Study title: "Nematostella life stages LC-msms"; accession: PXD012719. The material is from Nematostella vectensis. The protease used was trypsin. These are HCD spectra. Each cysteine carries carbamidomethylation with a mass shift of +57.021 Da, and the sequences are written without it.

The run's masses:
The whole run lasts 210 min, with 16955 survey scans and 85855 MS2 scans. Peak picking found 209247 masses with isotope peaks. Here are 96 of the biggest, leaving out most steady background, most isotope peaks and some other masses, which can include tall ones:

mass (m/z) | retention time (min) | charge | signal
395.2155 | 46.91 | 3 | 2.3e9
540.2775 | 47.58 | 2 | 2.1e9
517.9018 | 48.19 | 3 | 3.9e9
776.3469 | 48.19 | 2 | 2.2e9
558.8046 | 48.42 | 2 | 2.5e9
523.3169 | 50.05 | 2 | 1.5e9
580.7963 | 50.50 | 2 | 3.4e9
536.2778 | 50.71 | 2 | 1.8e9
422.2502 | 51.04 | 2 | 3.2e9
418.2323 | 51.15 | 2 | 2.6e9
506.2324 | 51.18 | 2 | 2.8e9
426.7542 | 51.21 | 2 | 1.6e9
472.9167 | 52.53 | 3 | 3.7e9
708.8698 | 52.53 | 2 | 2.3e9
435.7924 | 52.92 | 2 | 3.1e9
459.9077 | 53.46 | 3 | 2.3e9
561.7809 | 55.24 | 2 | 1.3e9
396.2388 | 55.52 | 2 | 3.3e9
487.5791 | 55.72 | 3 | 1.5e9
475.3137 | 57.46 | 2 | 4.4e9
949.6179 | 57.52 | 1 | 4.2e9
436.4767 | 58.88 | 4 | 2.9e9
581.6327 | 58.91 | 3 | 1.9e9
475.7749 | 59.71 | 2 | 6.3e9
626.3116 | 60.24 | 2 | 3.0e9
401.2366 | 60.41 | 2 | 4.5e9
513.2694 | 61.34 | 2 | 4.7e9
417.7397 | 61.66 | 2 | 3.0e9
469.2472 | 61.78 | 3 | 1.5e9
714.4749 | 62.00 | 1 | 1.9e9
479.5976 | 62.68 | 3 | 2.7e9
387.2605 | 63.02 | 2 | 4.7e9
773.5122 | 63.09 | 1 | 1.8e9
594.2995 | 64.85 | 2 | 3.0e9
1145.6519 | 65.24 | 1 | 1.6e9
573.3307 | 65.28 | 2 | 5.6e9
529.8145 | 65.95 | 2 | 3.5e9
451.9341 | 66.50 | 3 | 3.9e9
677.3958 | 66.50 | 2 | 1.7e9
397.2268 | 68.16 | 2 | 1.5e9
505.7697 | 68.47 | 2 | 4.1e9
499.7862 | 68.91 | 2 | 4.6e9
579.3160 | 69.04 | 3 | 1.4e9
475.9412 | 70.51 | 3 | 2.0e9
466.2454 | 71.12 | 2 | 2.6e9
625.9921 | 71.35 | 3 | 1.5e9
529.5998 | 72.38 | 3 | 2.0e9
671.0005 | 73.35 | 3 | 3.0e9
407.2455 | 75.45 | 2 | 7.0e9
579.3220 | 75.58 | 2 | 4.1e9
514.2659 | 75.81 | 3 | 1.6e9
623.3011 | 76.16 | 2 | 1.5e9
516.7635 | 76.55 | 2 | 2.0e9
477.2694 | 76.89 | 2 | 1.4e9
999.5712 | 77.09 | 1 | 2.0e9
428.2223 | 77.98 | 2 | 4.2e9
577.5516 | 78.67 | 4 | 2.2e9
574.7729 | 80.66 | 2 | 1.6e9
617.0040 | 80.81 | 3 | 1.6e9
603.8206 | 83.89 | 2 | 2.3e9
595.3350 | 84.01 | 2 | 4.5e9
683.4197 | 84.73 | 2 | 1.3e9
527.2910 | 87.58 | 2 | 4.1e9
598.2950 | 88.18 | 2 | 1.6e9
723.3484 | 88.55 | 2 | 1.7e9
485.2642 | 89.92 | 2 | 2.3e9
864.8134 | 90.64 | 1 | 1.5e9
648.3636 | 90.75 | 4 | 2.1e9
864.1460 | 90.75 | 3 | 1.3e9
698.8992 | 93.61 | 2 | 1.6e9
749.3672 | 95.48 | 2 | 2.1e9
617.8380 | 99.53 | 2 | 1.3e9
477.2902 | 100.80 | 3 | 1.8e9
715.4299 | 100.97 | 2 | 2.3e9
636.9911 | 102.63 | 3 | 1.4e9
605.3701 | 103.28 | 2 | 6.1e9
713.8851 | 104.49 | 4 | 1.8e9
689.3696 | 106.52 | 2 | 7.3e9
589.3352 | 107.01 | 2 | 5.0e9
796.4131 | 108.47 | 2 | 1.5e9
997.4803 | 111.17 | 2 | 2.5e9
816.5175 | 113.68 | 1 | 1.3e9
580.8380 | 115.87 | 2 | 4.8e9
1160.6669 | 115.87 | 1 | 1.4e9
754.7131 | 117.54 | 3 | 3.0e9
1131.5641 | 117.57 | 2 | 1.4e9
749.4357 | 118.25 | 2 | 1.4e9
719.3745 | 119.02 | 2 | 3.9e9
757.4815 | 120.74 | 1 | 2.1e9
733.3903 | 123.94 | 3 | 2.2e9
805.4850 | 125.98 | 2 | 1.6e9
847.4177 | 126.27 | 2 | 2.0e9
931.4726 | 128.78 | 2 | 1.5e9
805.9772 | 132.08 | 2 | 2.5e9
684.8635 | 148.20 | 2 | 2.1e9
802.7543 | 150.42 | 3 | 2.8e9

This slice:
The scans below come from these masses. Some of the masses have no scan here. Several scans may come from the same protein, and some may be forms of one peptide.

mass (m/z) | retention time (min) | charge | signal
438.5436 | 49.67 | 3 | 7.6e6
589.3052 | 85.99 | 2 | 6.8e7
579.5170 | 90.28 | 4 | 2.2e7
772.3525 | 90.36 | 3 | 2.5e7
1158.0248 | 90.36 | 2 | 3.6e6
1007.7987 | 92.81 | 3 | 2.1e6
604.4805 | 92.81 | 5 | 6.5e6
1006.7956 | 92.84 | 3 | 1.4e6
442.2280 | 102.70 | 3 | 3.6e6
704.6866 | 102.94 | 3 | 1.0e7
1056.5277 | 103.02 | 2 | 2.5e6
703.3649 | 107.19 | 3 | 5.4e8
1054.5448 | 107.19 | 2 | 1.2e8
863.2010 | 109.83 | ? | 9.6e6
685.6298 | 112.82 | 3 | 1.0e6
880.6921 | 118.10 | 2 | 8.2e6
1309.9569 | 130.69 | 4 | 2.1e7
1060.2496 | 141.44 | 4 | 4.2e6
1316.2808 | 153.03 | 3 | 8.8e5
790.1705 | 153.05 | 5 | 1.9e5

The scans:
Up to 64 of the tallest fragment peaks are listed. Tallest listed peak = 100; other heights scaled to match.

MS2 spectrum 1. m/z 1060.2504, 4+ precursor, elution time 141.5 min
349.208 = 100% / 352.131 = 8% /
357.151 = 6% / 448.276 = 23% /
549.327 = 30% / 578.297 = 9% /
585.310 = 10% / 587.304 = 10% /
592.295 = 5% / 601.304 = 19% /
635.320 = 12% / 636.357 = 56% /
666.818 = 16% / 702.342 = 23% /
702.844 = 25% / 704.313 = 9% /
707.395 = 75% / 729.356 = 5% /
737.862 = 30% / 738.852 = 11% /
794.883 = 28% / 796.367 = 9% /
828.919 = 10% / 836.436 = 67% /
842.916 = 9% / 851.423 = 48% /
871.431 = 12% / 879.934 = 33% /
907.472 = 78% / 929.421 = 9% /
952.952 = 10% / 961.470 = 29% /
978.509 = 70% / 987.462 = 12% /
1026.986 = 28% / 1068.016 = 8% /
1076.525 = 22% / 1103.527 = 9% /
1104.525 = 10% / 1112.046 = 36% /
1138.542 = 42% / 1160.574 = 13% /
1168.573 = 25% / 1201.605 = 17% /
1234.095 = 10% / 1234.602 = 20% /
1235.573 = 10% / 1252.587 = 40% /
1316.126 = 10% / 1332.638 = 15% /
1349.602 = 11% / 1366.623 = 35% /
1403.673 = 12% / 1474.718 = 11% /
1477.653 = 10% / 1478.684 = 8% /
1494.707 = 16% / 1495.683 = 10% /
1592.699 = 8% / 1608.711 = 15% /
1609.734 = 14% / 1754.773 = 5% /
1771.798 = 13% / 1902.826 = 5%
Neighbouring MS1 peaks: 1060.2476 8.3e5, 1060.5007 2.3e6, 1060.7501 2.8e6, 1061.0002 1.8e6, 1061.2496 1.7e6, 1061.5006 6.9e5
Proposed sequence: YKGHVTWDTLMAANLGYMVALMYNQNNCAAEASTVTTK
Confidence: 99%
Source protein: Uncharacterized protein (NEMVEDRAFT_v1g60452, A7T4G1)
Peak assignments: 349.21 = y3+, 352.13 = int. GYM, 357.15 = int. NQN, 448.28 = y4+, 549.33 = y5+, 585.31 = b5+, 592.30 = b10-H2O++, 601.30 = b10++, 636.36 = y6+, 666.82 = b11++, 702.34 = b12++, 702.84 = b12++ iso1, 707.40 = y7+, 729.36 = b13-NH3++, 737.86 = b13++, 738.85 = y14-H2O++, 794.88 = b14++, 796.37 = y15-NH3++, 836.44 = y8+, 842.92 = b15-NH3++, 851.42 = b15++, 871.43 = b16-NH3++, 879.93 = b16++, 907.47 = y9+, 952.95 = b17-NH3++, 961.47 = b17++, 978.51 = y10+, 987.46 = b8+, 1026.99 = b18++, 1068.02 = b19-NH3++, 1076.53 = b19++, 1103.53 = b20-NH3++, 1112.05 = b20++, 1138.54 = y11+, 1168.57 = b21++, 1201.61 = b10+, 1234.10 = b22++, 1234.60 = b22++ iso1, 1235.57 = y12-NH3+, 1252.59 = y12+, 1332.64 = b11+, 1349.60 = y13-NH3+, 1366.62 = y13+, 1403.67 = b12+, 1474.72 = b13+, 1477.65 = y14-NH3+, 1494.71 = y14+, 1608.71 = y15+, 1754.77 = y16-NH3+, 1771.80 = y16+, 1902.83 = y17+

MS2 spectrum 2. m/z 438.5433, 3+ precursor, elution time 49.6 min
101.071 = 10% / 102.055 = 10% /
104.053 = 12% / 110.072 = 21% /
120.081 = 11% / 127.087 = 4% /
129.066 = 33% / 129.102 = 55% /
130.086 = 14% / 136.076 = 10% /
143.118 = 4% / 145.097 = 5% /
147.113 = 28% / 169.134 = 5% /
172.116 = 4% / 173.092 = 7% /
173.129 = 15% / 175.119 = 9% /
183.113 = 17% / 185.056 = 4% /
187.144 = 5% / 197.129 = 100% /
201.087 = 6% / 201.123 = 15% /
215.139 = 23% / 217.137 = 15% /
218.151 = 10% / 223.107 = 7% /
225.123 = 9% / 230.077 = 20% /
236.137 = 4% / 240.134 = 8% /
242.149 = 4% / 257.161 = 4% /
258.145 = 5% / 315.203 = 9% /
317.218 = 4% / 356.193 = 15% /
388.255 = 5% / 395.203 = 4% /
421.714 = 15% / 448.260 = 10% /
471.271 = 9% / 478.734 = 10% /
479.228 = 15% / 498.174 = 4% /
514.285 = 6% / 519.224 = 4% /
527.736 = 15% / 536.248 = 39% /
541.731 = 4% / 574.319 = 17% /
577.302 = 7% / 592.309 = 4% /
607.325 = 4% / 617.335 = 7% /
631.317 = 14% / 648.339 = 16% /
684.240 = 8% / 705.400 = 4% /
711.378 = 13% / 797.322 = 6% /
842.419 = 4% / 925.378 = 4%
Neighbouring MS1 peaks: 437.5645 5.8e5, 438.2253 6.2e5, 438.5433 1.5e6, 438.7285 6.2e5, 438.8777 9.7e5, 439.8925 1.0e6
Proposed sequence: EIN[+0.9840]NMHGELQK
Confidence: 55%
Next best: EINN[+0.9840]MHGELQK, probability 45%
The fragments leave the site open.
Source protein: Uncharacterized protein (NEMVEDRAFT_v1g60452, A7T4G1)
Peak assignments, taking the likeliest candidate: 101.07 = imm. Q, 102.06 = a1+, 104.05 = imm. M, 110.07 = imm. H, 129.10 = y1-H2O+, 130.09 = y1-NH3+, 147.11 = y1+, 215.14 = a2+, 225.12 = b2-H2O+, 257.16 = y2-H2O+, 258.15 = y2-NH3+, 356.19 = y6++, 388.26 = y3+, 421.71 = y7++, 478.73 = y8++, 498.17 = int. N[+0.9840]NMH, 527.74 = y9-NH3++, 536.25 = y9++, 574.32 = y5+, 711.38 = y6+, 797.32 = b7+, 842.42 = y7+

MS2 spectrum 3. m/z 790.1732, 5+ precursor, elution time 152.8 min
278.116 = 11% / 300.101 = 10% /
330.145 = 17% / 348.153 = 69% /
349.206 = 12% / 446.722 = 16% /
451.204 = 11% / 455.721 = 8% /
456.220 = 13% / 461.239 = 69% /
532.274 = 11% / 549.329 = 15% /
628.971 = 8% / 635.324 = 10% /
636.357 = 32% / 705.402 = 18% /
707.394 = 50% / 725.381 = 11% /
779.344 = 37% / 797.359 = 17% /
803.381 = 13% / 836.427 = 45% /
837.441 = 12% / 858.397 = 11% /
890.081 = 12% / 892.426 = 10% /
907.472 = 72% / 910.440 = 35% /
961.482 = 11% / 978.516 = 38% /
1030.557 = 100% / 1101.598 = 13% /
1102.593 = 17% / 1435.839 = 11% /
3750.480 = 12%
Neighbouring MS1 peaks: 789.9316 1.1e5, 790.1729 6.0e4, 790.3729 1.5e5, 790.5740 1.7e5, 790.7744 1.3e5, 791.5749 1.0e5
Relative to scan 1, the neutral mass is about 291.14 Da lighter. Recurring here: that scan's y3+, y5+, y6+, y7+, y8+, y9+ and y10+.
Proposed sequence: GHVTWDTLMAANLGYMVALMYNQNNCAAEASTVTTK
Confidence: 90%
Source protein: Uncharacterized protein (NEMVEDRAFT_v1g60452, A7T4G1)
Peak assignments: 278.12 = int. YN, 349.21 = y3+, 446.72 = b8-H2O++, 455.72 = b8++, 549.33 = y5+, 636.36 = y6+, 707.39 = y7+, 779.34 = b7-H2O+, 797.36 = b7+, 836.43 = y8+, 892.43 = b8-H2O+, 907.47 = y9+, 910.44 = b8+, 961.48 = y10-NH3+, 978.52 = y10+

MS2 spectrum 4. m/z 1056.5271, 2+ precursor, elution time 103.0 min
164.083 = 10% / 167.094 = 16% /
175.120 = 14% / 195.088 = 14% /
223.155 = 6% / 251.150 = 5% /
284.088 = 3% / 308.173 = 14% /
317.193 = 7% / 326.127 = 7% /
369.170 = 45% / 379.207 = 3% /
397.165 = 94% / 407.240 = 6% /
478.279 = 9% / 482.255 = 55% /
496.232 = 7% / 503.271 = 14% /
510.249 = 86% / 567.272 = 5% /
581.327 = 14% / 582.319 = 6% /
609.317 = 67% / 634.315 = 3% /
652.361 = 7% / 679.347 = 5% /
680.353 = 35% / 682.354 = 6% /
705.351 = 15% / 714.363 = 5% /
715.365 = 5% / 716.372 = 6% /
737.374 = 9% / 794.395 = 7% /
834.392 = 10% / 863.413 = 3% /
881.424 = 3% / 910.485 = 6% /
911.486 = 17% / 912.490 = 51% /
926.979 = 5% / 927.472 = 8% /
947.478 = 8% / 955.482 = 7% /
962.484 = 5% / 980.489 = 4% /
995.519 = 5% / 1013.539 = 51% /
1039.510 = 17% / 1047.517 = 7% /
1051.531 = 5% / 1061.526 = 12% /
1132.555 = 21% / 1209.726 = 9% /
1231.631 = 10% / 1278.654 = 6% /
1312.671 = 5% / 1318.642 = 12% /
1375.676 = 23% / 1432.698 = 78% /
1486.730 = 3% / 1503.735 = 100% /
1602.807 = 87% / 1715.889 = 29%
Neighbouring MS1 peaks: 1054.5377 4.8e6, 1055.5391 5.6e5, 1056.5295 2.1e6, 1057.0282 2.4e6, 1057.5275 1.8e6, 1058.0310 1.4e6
Proposed sequence: AMGHIVAGGSVANIEAMWAAR
Confidence: 99%
Source protein: Uncharacterized protein (NEMVEDRAFT_v1g60452, A7T4G1)
Peak assignments: 167.09 = int. GH-CO, 175.12 = y1+, 195.09 = int. GH, 223.16 = int. HI-CO, 251.15 = int. HI, 308.17 = int. GHI, 317.19 = y3+, 326.13 = int. MGH, 369.17 = a4+, 397.17 = b4+, 407.24 = int. GHIV, 482.26 = a5+, 503.27 = y4+, 510.25 = b5+, 609.32 = b6+, 634.32 = y5+, 652.36 = a7+, 679.35 = y13-H2O++, 680.35 = b7+, 705.35 = y6+, 737.37 = b8+, 794.40 = b9+, 834.39 = y7+, 863.41 = b10-H2O+, 881.42 = b10+, 926.98 = y18++, 947.48 = y8+, 955.48 = y19++, 962.48 = b11-H2O+, 980.49 = b11+, 1047.52 = p-H2O++, 1051.53 = b12+, 1061.53 = y9+, 1132.56 = y10+, 1231.63 = y11+, 1278.65 = b14+, 1318.64 = y12+, 1375.68 = y13+, 1432.70 = y14+, 1486.73 = y15-NH3+, 1503.74 = y15+, 1602.81 = y16+, 1715.89 = y17+

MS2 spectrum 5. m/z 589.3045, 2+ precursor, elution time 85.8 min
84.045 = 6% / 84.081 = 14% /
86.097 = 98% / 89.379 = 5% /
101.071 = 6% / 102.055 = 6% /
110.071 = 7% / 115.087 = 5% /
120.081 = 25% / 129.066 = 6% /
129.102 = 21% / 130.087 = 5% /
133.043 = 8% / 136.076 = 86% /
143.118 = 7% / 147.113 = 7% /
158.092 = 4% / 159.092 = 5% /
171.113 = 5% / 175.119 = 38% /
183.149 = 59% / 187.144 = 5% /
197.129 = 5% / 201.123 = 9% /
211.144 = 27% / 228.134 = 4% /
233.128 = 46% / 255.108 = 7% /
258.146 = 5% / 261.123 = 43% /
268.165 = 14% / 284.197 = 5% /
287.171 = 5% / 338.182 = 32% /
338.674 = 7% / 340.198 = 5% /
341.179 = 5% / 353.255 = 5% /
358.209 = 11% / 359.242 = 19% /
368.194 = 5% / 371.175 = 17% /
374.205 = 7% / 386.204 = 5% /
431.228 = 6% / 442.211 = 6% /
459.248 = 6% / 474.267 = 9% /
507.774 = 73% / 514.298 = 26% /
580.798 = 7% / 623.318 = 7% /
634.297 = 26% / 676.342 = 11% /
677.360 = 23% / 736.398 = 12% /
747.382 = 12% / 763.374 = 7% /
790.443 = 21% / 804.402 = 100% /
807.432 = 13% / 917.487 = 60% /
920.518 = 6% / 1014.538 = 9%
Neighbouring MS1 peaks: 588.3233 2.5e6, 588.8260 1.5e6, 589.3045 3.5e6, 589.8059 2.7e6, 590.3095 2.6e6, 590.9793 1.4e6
Proposed sequence: YPLGLCDAIR
Confidence: 99%
Source protein: Uncharacterized protein (NEMVEDRAFT_v1g60452, A7T4G1)
Peak assignments: 86.10 = imm. L/I, 133.04 = imm. C(cam), 136.08 = imm. Y, 143.12 = int. LG-CO, 158.09 = y1-NH3+, 171.11 = int. LG, 175.12 = y1+, 183.15 = int. PL-CO, 211.14 = int. PL, 233.13 = a2+, 261.12 = b2+, 268.17 = int. PLG, 284.20 = int. LGL, 359.24 = y3+, 374.21 = b3+, 431.23 = b4+, 459.25 = y8++, 474.27 = y4+, 507.77 = y9++, 634.30 = y5+, 747.38 = y6+, 804.40 = y7+, 917.49 = y8+, 1014.54 = y9+

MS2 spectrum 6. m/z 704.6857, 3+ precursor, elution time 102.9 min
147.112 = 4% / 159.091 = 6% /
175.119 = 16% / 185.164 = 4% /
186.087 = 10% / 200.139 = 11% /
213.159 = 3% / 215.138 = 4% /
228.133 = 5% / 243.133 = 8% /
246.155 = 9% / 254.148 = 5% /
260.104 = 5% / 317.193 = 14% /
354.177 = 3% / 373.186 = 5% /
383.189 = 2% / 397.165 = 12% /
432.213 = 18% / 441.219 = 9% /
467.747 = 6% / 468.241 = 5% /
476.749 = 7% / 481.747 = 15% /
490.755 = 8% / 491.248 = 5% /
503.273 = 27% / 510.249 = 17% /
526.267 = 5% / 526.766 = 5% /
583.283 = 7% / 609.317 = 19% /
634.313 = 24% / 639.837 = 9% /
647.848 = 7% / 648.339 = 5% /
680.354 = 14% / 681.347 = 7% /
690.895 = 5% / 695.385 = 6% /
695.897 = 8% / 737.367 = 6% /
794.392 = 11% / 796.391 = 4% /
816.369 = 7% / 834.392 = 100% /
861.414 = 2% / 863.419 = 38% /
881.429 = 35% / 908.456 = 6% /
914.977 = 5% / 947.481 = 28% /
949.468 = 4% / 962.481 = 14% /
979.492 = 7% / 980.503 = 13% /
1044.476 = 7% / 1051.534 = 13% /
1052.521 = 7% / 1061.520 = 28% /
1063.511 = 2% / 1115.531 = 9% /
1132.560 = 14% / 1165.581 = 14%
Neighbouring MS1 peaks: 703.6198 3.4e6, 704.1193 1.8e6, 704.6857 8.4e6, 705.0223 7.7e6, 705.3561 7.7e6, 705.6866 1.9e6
The same neutral mass as scan 4, in a different charge state and at about the same time. The peaks in common include that scan's y1+, y3+, y4+, y5+, y7+, y8+, y9+ and y10+.
Proposed sequence: AMGHIVAGGSVANIEAMWAAR
Confidence: 99%
Source protein: Uncharacterized protein (NEMVEDRAFT_v1g60452, A7T4G1)
Peak assignments: 159.09 = imm. W, 175.12 = y1+, 185.16 = int. IV-CO, 186.09 = int. AN, 200.14 = int. NI-CO, 213.16 = int. IV, 215.14 = int. IE-CO, 228.13 = int. NI, 243.13 = int. IE, 246.16 = y2+, 260.10 = b3+, 317.19 = y3+, 397.17 = b4+, 432.21 = b10-H2O++, 441.22 = b10++, 481.75 = b11-H2O++, 490.76 = b11++, 503.27 = y4+, 510.25 = b5+, 526.27 = b12++, 526.77 = b12++ iso1, 583.28 = b13++, 609.32 = b6+, 634.31 = y5+, 639.84 = b14++, 680.35 = b7+, 737.37 = b8+, 794.39 = b9+, 796.39 = b17-H2O++, 816.37 = y7-H2O+, 834.39 = y7+, 863.42 = b10-H2O+, 881.43 = b10+, 947.48 = y8+, 962.48 = b11-H2O+, 980.50 = b11+, 1051.53 = b12+, 1061.52 = y9+, 1115.53 = y10-NH3+, 1132.56 = y10+, 1165.58 = b13+

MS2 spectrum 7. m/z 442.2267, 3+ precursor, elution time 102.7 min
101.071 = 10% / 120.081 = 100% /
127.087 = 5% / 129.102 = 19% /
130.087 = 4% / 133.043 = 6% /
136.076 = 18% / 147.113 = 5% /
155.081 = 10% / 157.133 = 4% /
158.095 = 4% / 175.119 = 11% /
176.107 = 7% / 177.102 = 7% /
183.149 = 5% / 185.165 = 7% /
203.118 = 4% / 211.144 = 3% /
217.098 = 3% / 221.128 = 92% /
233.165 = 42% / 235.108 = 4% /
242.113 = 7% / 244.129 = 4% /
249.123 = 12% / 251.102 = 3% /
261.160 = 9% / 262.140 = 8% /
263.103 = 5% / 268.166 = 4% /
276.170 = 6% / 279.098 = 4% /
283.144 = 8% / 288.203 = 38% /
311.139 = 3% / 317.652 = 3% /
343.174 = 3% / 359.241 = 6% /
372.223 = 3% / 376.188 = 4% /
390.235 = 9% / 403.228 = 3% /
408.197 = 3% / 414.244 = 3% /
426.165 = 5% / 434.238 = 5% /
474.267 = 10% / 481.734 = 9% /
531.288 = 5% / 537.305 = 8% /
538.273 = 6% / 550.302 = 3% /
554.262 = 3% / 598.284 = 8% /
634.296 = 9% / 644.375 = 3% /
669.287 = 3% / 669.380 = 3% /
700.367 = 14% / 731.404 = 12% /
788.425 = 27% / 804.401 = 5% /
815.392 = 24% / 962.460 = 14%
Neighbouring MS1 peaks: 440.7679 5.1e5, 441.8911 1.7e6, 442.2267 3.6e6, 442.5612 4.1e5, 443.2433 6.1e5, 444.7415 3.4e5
Compared with scan 5, this peptide measures about 147.06 Da heavier. Shared peaks include that scan's y1+, y3+, y4+, y5+ and y7+. Moved by the same mass: that scan's b2+ to 408.20 (b3+ here).
Proposed sequence: FYPLGLCDAIR
Confidence: 95%
Source protein: Uncharacterized protein (NEMVEDRAFT_v1g60452, A7T4G1)
Peak assignments: 120.08 = imm. F, 133.04 = imm. C(cam), 136.08 = imm. Y, 158.10 = y1-NH3+, 175.12 = y1+, 268.17 = int. PLG, 283.14 = a2+, 288.20 = y2+, 311.14 = b2+, 317.65 = y5++, 359.24 = y3+, 408.20 = b3+, 474.27 = y4+, 634.30 = y5+, 804.40 = y7+
Looks chimeric with: TFLFDYFKDK, 3+, precursor 441.89. Ions: 147.11 = y1+, 249.12 = b2+, 262.14 = y2+, 390.24 = y3+, 537.31 = y4+, 700.37 = y5+, 815.39 = y6+, 962.46 = y7+

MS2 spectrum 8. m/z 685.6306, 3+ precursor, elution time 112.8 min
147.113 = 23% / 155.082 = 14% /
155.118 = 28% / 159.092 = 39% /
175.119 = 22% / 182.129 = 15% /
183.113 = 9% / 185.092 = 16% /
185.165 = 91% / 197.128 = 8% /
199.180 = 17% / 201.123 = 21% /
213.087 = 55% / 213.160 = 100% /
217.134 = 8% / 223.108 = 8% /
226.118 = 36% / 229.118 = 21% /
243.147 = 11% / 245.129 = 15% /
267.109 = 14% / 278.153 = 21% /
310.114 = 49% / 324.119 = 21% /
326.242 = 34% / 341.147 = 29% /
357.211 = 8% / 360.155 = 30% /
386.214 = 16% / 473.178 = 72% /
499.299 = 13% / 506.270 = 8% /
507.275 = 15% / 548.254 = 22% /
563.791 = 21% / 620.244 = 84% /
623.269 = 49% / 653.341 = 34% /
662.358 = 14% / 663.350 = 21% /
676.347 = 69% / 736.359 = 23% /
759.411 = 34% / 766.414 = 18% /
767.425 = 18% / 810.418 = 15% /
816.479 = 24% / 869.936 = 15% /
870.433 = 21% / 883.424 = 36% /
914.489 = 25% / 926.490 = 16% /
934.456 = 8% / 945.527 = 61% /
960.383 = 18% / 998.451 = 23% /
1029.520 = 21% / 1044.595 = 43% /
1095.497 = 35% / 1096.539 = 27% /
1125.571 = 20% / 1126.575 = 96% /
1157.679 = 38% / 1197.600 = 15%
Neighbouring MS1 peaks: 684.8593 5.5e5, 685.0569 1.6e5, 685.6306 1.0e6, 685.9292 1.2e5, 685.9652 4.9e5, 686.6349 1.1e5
Proposed sequence: [+43.0058]-EHYFPQDPDFITDEMK
Confidence: 80%
Source protein: Uncharacterized protein (NEMVEDRAFT_v1g60452, A7T4G1), if the peptide is right
Peak assignments: 147.11 = y1+, 278.15 = y2+, 310.11 = b2+, 341.15 = int. PQD, 360.16 = int. PDF, 473.18 = b3+, 548.25 = y9++, 620.24 = b4+, 623.27 = y5+, 736.36 = y6+, 883.42 = y7+, 960.38 = b7+, 998.45 = y8+, 1095.50 = y9+

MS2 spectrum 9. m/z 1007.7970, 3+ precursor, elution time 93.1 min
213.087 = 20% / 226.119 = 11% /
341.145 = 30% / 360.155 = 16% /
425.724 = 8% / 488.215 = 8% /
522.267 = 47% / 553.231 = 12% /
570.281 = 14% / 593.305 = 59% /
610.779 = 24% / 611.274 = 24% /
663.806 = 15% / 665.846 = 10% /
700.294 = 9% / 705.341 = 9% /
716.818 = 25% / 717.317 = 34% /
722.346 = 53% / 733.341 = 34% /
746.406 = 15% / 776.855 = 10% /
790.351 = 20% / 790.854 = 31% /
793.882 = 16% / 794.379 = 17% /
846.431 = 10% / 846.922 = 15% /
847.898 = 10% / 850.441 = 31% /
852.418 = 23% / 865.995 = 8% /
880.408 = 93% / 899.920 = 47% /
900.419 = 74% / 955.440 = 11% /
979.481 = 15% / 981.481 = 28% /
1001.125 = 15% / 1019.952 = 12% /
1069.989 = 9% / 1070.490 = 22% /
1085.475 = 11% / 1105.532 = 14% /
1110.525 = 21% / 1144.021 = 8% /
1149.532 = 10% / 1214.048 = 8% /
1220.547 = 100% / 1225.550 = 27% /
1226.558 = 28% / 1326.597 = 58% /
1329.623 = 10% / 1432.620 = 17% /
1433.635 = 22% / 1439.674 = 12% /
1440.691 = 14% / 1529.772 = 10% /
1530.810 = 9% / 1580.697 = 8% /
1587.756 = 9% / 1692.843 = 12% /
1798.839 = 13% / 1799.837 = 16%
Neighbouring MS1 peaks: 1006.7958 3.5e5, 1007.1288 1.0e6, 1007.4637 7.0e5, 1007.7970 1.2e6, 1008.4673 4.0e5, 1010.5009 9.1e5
Proposed sequence: FREHYFPQDPDFITDEMKEAPSYR with an M+3 precursor
Confidence: 99%
Source protein: Uncharacterized protein (NEMVEDRAFT_v1g60452, A7T4G1)
Peak assignments: 213.09 = int. DP, 226.12 = int. PQ, 341.15 = int. PQD, 360.16 = int. PDF, 425.72 = y7++, 488.22 = int. FPQD, 522.27 = y4+, 570.28 = b4+, 593.31 = y5+, 610.78 = b9++, 663.81 = y11++, 700.29 = int. PQDPDF, 716.82 = b11++, 717.32 = b11++ iso1, 722.35 = y6+, 733.34 = b5+, 790.35 = b12++, 790.85 = b12++ iso1, 793.88 = y13++, 794.38 = y13++ iso1, 850.44 = y7+, 852.42 = a6+, 880.41 = b6+, 899.92 = y15++, 900.42 = y15++ iso1, 981.48 = y8+, 1001.13 = p-NH3+++, 1069.99 = y18++, 1070.49 = y18++ iso1, 1110.53 = y9+, 1220.55 = b9+, 1225.55 = y10+, 1226.56 = y10+ iso1, 1326.60 = y11+, 1432.62 = b11+, 1433.64 = b11+ iso1, 1439.67 = y12+, 1798.84 = y15+, 1799.84 = y15+ iso1

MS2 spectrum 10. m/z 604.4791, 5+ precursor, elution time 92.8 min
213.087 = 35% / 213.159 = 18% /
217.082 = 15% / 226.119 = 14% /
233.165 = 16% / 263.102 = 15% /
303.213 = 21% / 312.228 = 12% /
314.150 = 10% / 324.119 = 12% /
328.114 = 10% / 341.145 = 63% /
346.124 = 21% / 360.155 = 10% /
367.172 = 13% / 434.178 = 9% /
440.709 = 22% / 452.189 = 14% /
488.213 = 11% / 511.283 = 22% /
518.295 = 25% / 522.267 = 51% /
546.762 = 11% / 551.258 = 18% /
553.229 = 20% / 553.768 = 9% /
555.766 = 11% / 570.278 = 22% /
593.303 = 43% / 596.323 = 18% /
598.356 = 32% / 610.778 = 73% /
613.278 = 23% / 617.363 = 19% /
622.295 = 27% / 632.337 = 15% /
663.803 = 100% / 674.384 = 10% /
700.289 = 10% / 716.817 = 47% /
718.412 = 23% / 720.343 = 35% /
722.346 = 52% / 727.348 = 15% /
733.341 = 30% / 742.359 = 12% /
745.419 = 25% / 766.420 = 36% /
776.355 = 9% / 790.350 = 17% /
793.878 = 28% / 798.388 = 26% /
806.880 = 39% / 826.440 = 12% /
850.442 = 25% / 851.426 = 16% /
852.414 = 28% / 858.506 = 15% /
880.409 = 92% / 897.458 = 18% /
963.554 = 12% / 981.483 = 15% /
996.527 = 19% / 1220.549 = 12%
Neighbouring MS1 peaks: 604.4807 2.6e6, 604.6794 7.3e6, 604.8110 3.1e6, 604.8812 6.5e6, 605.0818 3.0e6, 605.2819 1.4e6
Proposed sequence: FREHYFPQDPDFITDEMKEAPSYR
Confidence: 99%
Source protein: Uncharacterized protein (NEMVEDRAFT_v1g60452, A7T4G1)
Peak assignments: 213.09 = int. DP, 217.08 = int. TD, 226.12 = int. PQ, 263.10 = int. DF, 328.11 = int. DPD, 341.15 = int. PQD, 346.12 = int. TDE, 360.16 = int. PDF, 367.17 = b5++, 440.71 = b6++, 488.21 = int. FPQD, 522.27 = y4+, 546.76 = y9-H2O++, 555.77 = y9++, 570.28 = b4+, 593.30 = y5+, 610.78 = b9++, 613.28 = y10++, 663.80 = y11++, 700.29 = int. PQDPDF, 716.82 = b11++, 720.34 = y12++, 722.35 = y6+, 733.34 = b5+, 790.35 = b12++, 793.88 = y13++, 850.44 = y7+, 852.41 = a6+, 880.41 = b6+, 981.48 = y8+, 1220.55 = b9+

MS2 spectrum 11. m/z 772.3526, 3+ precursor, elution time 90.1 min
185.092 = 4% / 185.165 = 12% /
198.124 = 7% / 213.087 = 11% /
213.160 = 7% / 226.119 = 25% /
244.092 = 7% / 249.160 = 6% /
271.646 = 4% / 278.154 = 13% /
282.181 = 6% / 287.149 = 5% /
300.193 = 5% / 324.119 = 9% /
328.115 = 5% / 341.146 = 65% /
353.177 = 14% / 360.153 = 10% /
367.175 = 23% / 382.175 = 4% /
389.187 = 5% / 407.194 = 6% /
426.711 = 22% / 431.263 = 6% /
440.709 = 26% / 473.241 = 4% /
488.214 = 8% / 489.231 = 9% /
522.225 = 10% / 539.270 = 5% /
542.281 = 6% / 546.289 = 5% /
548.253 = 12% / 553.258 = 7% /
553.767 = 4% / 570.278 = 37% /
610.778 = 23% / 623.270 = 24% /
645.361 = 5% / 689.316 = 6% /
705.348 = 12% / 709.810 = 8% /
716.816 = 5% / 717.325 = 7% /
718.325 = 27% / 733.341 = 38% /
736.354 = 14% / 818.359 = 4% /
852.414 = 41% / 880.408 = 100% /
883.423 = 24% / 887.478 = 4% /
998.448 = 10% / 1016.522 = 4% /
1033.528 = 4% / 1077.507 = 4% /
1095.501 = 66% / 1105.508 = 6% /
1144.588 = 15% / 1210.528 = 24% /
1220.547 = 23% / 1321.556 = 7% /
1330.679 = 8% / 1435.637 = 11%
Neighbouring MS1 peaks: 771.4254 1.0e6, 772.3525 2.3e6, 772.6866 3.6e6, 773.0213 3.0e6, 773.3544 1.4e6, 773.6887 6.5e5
Relative to scan 10, the neutral mass is about 703.32 Da lighter. The peaks in common include scan 10's b4+, b5+, b5++, b6+, b6++, b9+, b9++ and b11++. Shifted by that mass: scan 10's y8+ to 278.15 (y2+ here).
Proposed sequence: FREHYFPQDPDFITDEMK
Confidence: 99%
Source protein: Uncharacterized protein (NEMVEDRAFT_v1g60452, A7T4G1)
Peak assignments: 185.09 = int. DP-CO, 198.12 = int. PQ-CO, 213.09 = int. DP, 226.12 = int. PQ, 244.09 = int. QD, 278.15 = y2+, 287.15 = b2-NH3+, 328.12 = int. DPD, 341.15 = int. PQD, 360.15 = int. PDF, 367.18 = b5++, 389.19 = y3-H2O+, 407.19 = y3+, 440.71 = b6++, 473.24 = int. PDFI, 488.21 = int. FPQD, 489.23 = b7++, 522.23 = y4+, 542.28 = a4+, 548.25 = y9++, 553.26 = b8++, 570.28 = b4+, 610.78 = b9++, 623.27 = y5+, 689.32 = int. PDFITD, 705.35 = a5+, 709.81 = y12-NH3++, 716.82 = b11++, 718.33 = y12++, 733.34 = b5+, 736.35 = y6+, 852.41 = a6+, 880.41 = b6+, 883.42 = y7+, 998.45 = y8+, 1095.50 = y9+, 1210.53 = y10+, 1220.55 = b9+, 1321.56 = y11-NH3+, 1435.64 = y12+

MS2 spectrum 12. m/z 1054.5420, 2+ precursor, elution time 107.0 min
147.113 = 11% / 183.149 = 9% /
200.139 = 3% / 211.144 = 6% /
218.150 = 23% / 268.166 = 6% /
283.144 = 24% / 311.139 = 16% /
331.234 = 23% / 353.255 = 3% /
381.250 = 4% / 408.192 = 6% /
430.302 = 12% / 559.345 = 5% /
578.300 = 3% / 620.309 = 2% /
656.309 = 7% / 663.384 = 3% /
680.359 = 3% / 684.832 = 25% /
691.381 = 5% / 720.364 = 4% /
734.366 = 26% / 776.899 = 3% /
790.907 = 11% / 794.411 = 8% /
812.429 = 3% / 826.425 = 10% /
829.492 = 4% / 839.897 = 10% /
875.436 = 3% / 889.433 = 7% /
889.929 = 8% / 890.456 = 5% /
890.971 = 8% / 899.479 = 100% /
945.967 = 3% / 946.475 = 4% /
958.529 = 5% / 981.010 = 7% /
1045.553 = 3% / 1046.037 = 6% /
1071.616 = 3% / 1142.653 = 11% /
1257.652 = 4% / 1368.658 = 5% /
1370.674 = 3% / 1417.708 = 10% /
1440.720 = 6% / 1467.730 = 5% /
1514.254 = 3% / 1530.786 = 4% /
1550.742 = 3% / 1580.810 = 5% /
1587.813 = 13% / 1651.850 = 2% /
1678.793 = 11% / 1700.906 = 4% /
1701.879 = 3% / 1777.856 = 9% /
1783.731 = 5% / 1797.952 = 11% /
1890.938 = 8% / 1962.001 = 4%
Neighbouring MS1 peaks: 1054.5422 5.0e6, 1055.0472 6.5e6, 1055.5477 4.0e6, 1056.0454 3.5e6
Against scan 7, the neutral mass is about 783.41 Da heavier. Recurring here: that scan's b2+ and b3+. Shifted by that mass: that scan's y1+ to 958.53 (y8+ here), y2+ to 1071.62 (y9+ here), y3+ to 1142.65 (y10+ here), y5+ to 1417.71 (y12+ here), y7+ to 1587.81 (y14+ here).
Proposed sequence: FYPLGLCDAIRNEEVLAK
Confidence: 99%
Source protein: Uncharacterized protein (NEMVEDRAFT_v1g60452, A7T4G1)
Peak assignments: 147.11 = y1+, 183.15 = int. PL-CO, 200.14 = y2-H2O+, 211.14 = int. PL, 218.15 = y2+, 268.17 = int. PLG, 283.14 = a2+, 311.14 = b2+, 331.23 = y3+, 381.25 = int. PLGL, 408.19 = b3+, 430.30 = y4+, 559.35 = y5+, 578.30 = b5+, 656.31 = int. PLGLCD, 663.38 = a6+, 691.38 = b6+, 794.41 = y14++, 839.90 = b14++, 889.43 = b15++, 889.93 = b15++ iso1, 890.97 = y16-NH3++, 899.48 = y16++, 945.97 = b16++, 946.48 = b16++ iso1, 958.53 = y8+, 981.01 = y17++, 1046.04 = p-NH3++, 1071.62 = y9+, 1142.65 = y10+, 1417.71 = y12+, 1530.79 = y13+, 1587.81 = y14+, 1678.79 = b14+, 1700.91 = y15+, 1777.86 = b15+, 1797.95 = y16+, 1890.94 = b16+

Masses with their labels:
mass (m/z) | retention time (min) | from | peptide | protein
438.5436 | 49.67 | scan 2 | EIN[+0.9840]NMHGELQK (site uncertain) | Uncharacterized protein (A7T4G1)
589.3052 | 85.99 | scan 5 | YPLGLCDAIR | Uncharacterized protein (A7T4G1)
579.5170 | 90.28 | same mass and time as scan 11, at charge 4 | FREHYFPQDPDFITDEMK | Uncharacterized protein (A7T4G1)
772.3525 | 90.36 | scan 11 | FREHYFPQDPDFITDEMK | Uncharacterized protein (A7T4G1)
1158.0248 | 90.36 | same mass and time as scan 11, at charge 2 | FREHYFPQDPDFITDEMK | Uncharacterized protein (A7T4G1)
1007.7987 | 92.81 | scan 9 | FREHYFPQDPDFITDEMKEAPSYR with an M+3 precursor | Uncharacterized protein (A7T4G1)
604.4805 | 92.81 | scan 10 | FREHYFPQDPDFITDEMKEAPSYR | Uncharacterized protein (A7T4G1)
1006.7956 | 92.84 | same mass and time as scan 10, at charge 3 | FREHYFPQDPDFITDEMKEAPSYR | Uncharacterized protein (A7T4G1)
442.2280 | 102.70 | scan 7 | FYPLGLCDAIR | Uncharacterized protein (A7T4G1)
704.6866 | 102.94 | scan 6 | AMGHIVAGGSVANIEAMWAAR | Uncharacterized protein (A7T4G1)
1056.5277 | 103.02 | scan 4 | AMGHIVAGGSVANIEAMWAAR | Uncharacterized protein (A7T4G1)
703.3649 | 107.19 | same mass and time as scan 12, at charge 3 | FYPLGLCDAIRNEEVLAK | Uncharacterized protein (A7T4G1)
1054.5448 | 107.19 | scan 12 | FYPLGLCDAIRNEEVLAK | Uncharacterized protein (A7T4G1)
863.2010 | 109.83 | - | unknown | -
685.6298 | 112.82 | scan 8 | [+43.0058]-EHYFPQDPDFITDEMK (uncertain) | Uncharacterized protein (A7T4G1), if the peptide is right
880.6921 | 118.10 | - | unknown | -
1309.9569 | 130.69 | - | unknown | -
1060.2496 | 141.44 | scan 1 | YKGHVTWDTLMAANLGYMVALMYNQNNCAAEASTVTTK | Uncharacterized protein (A7T4G1)
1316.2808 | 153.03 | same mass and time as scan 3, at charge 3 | GHVTWDTLMAANLGYMVALMYNQNNCAAEASTVTTK | Uncharacterized protein (A7T4G1)
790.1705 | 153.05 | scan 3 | GHVTWDTLMAANLGYMVALMYNQNNCAAEASTVTTK | Uncharacterized protein (A7T4G1)

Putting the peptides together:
- Scans 1, 2, 3, 4, 5, 6, 7, 9, 10, 11 and 12: 9 peptides of Uncharacterized protein (NEMVEDRAFT_v1g60452, A7T4G1). These scans cover residues 28-51, 60-70, 79-116, 157-177 and 181-198 of its 592 residues. Scan 8 may belong here too.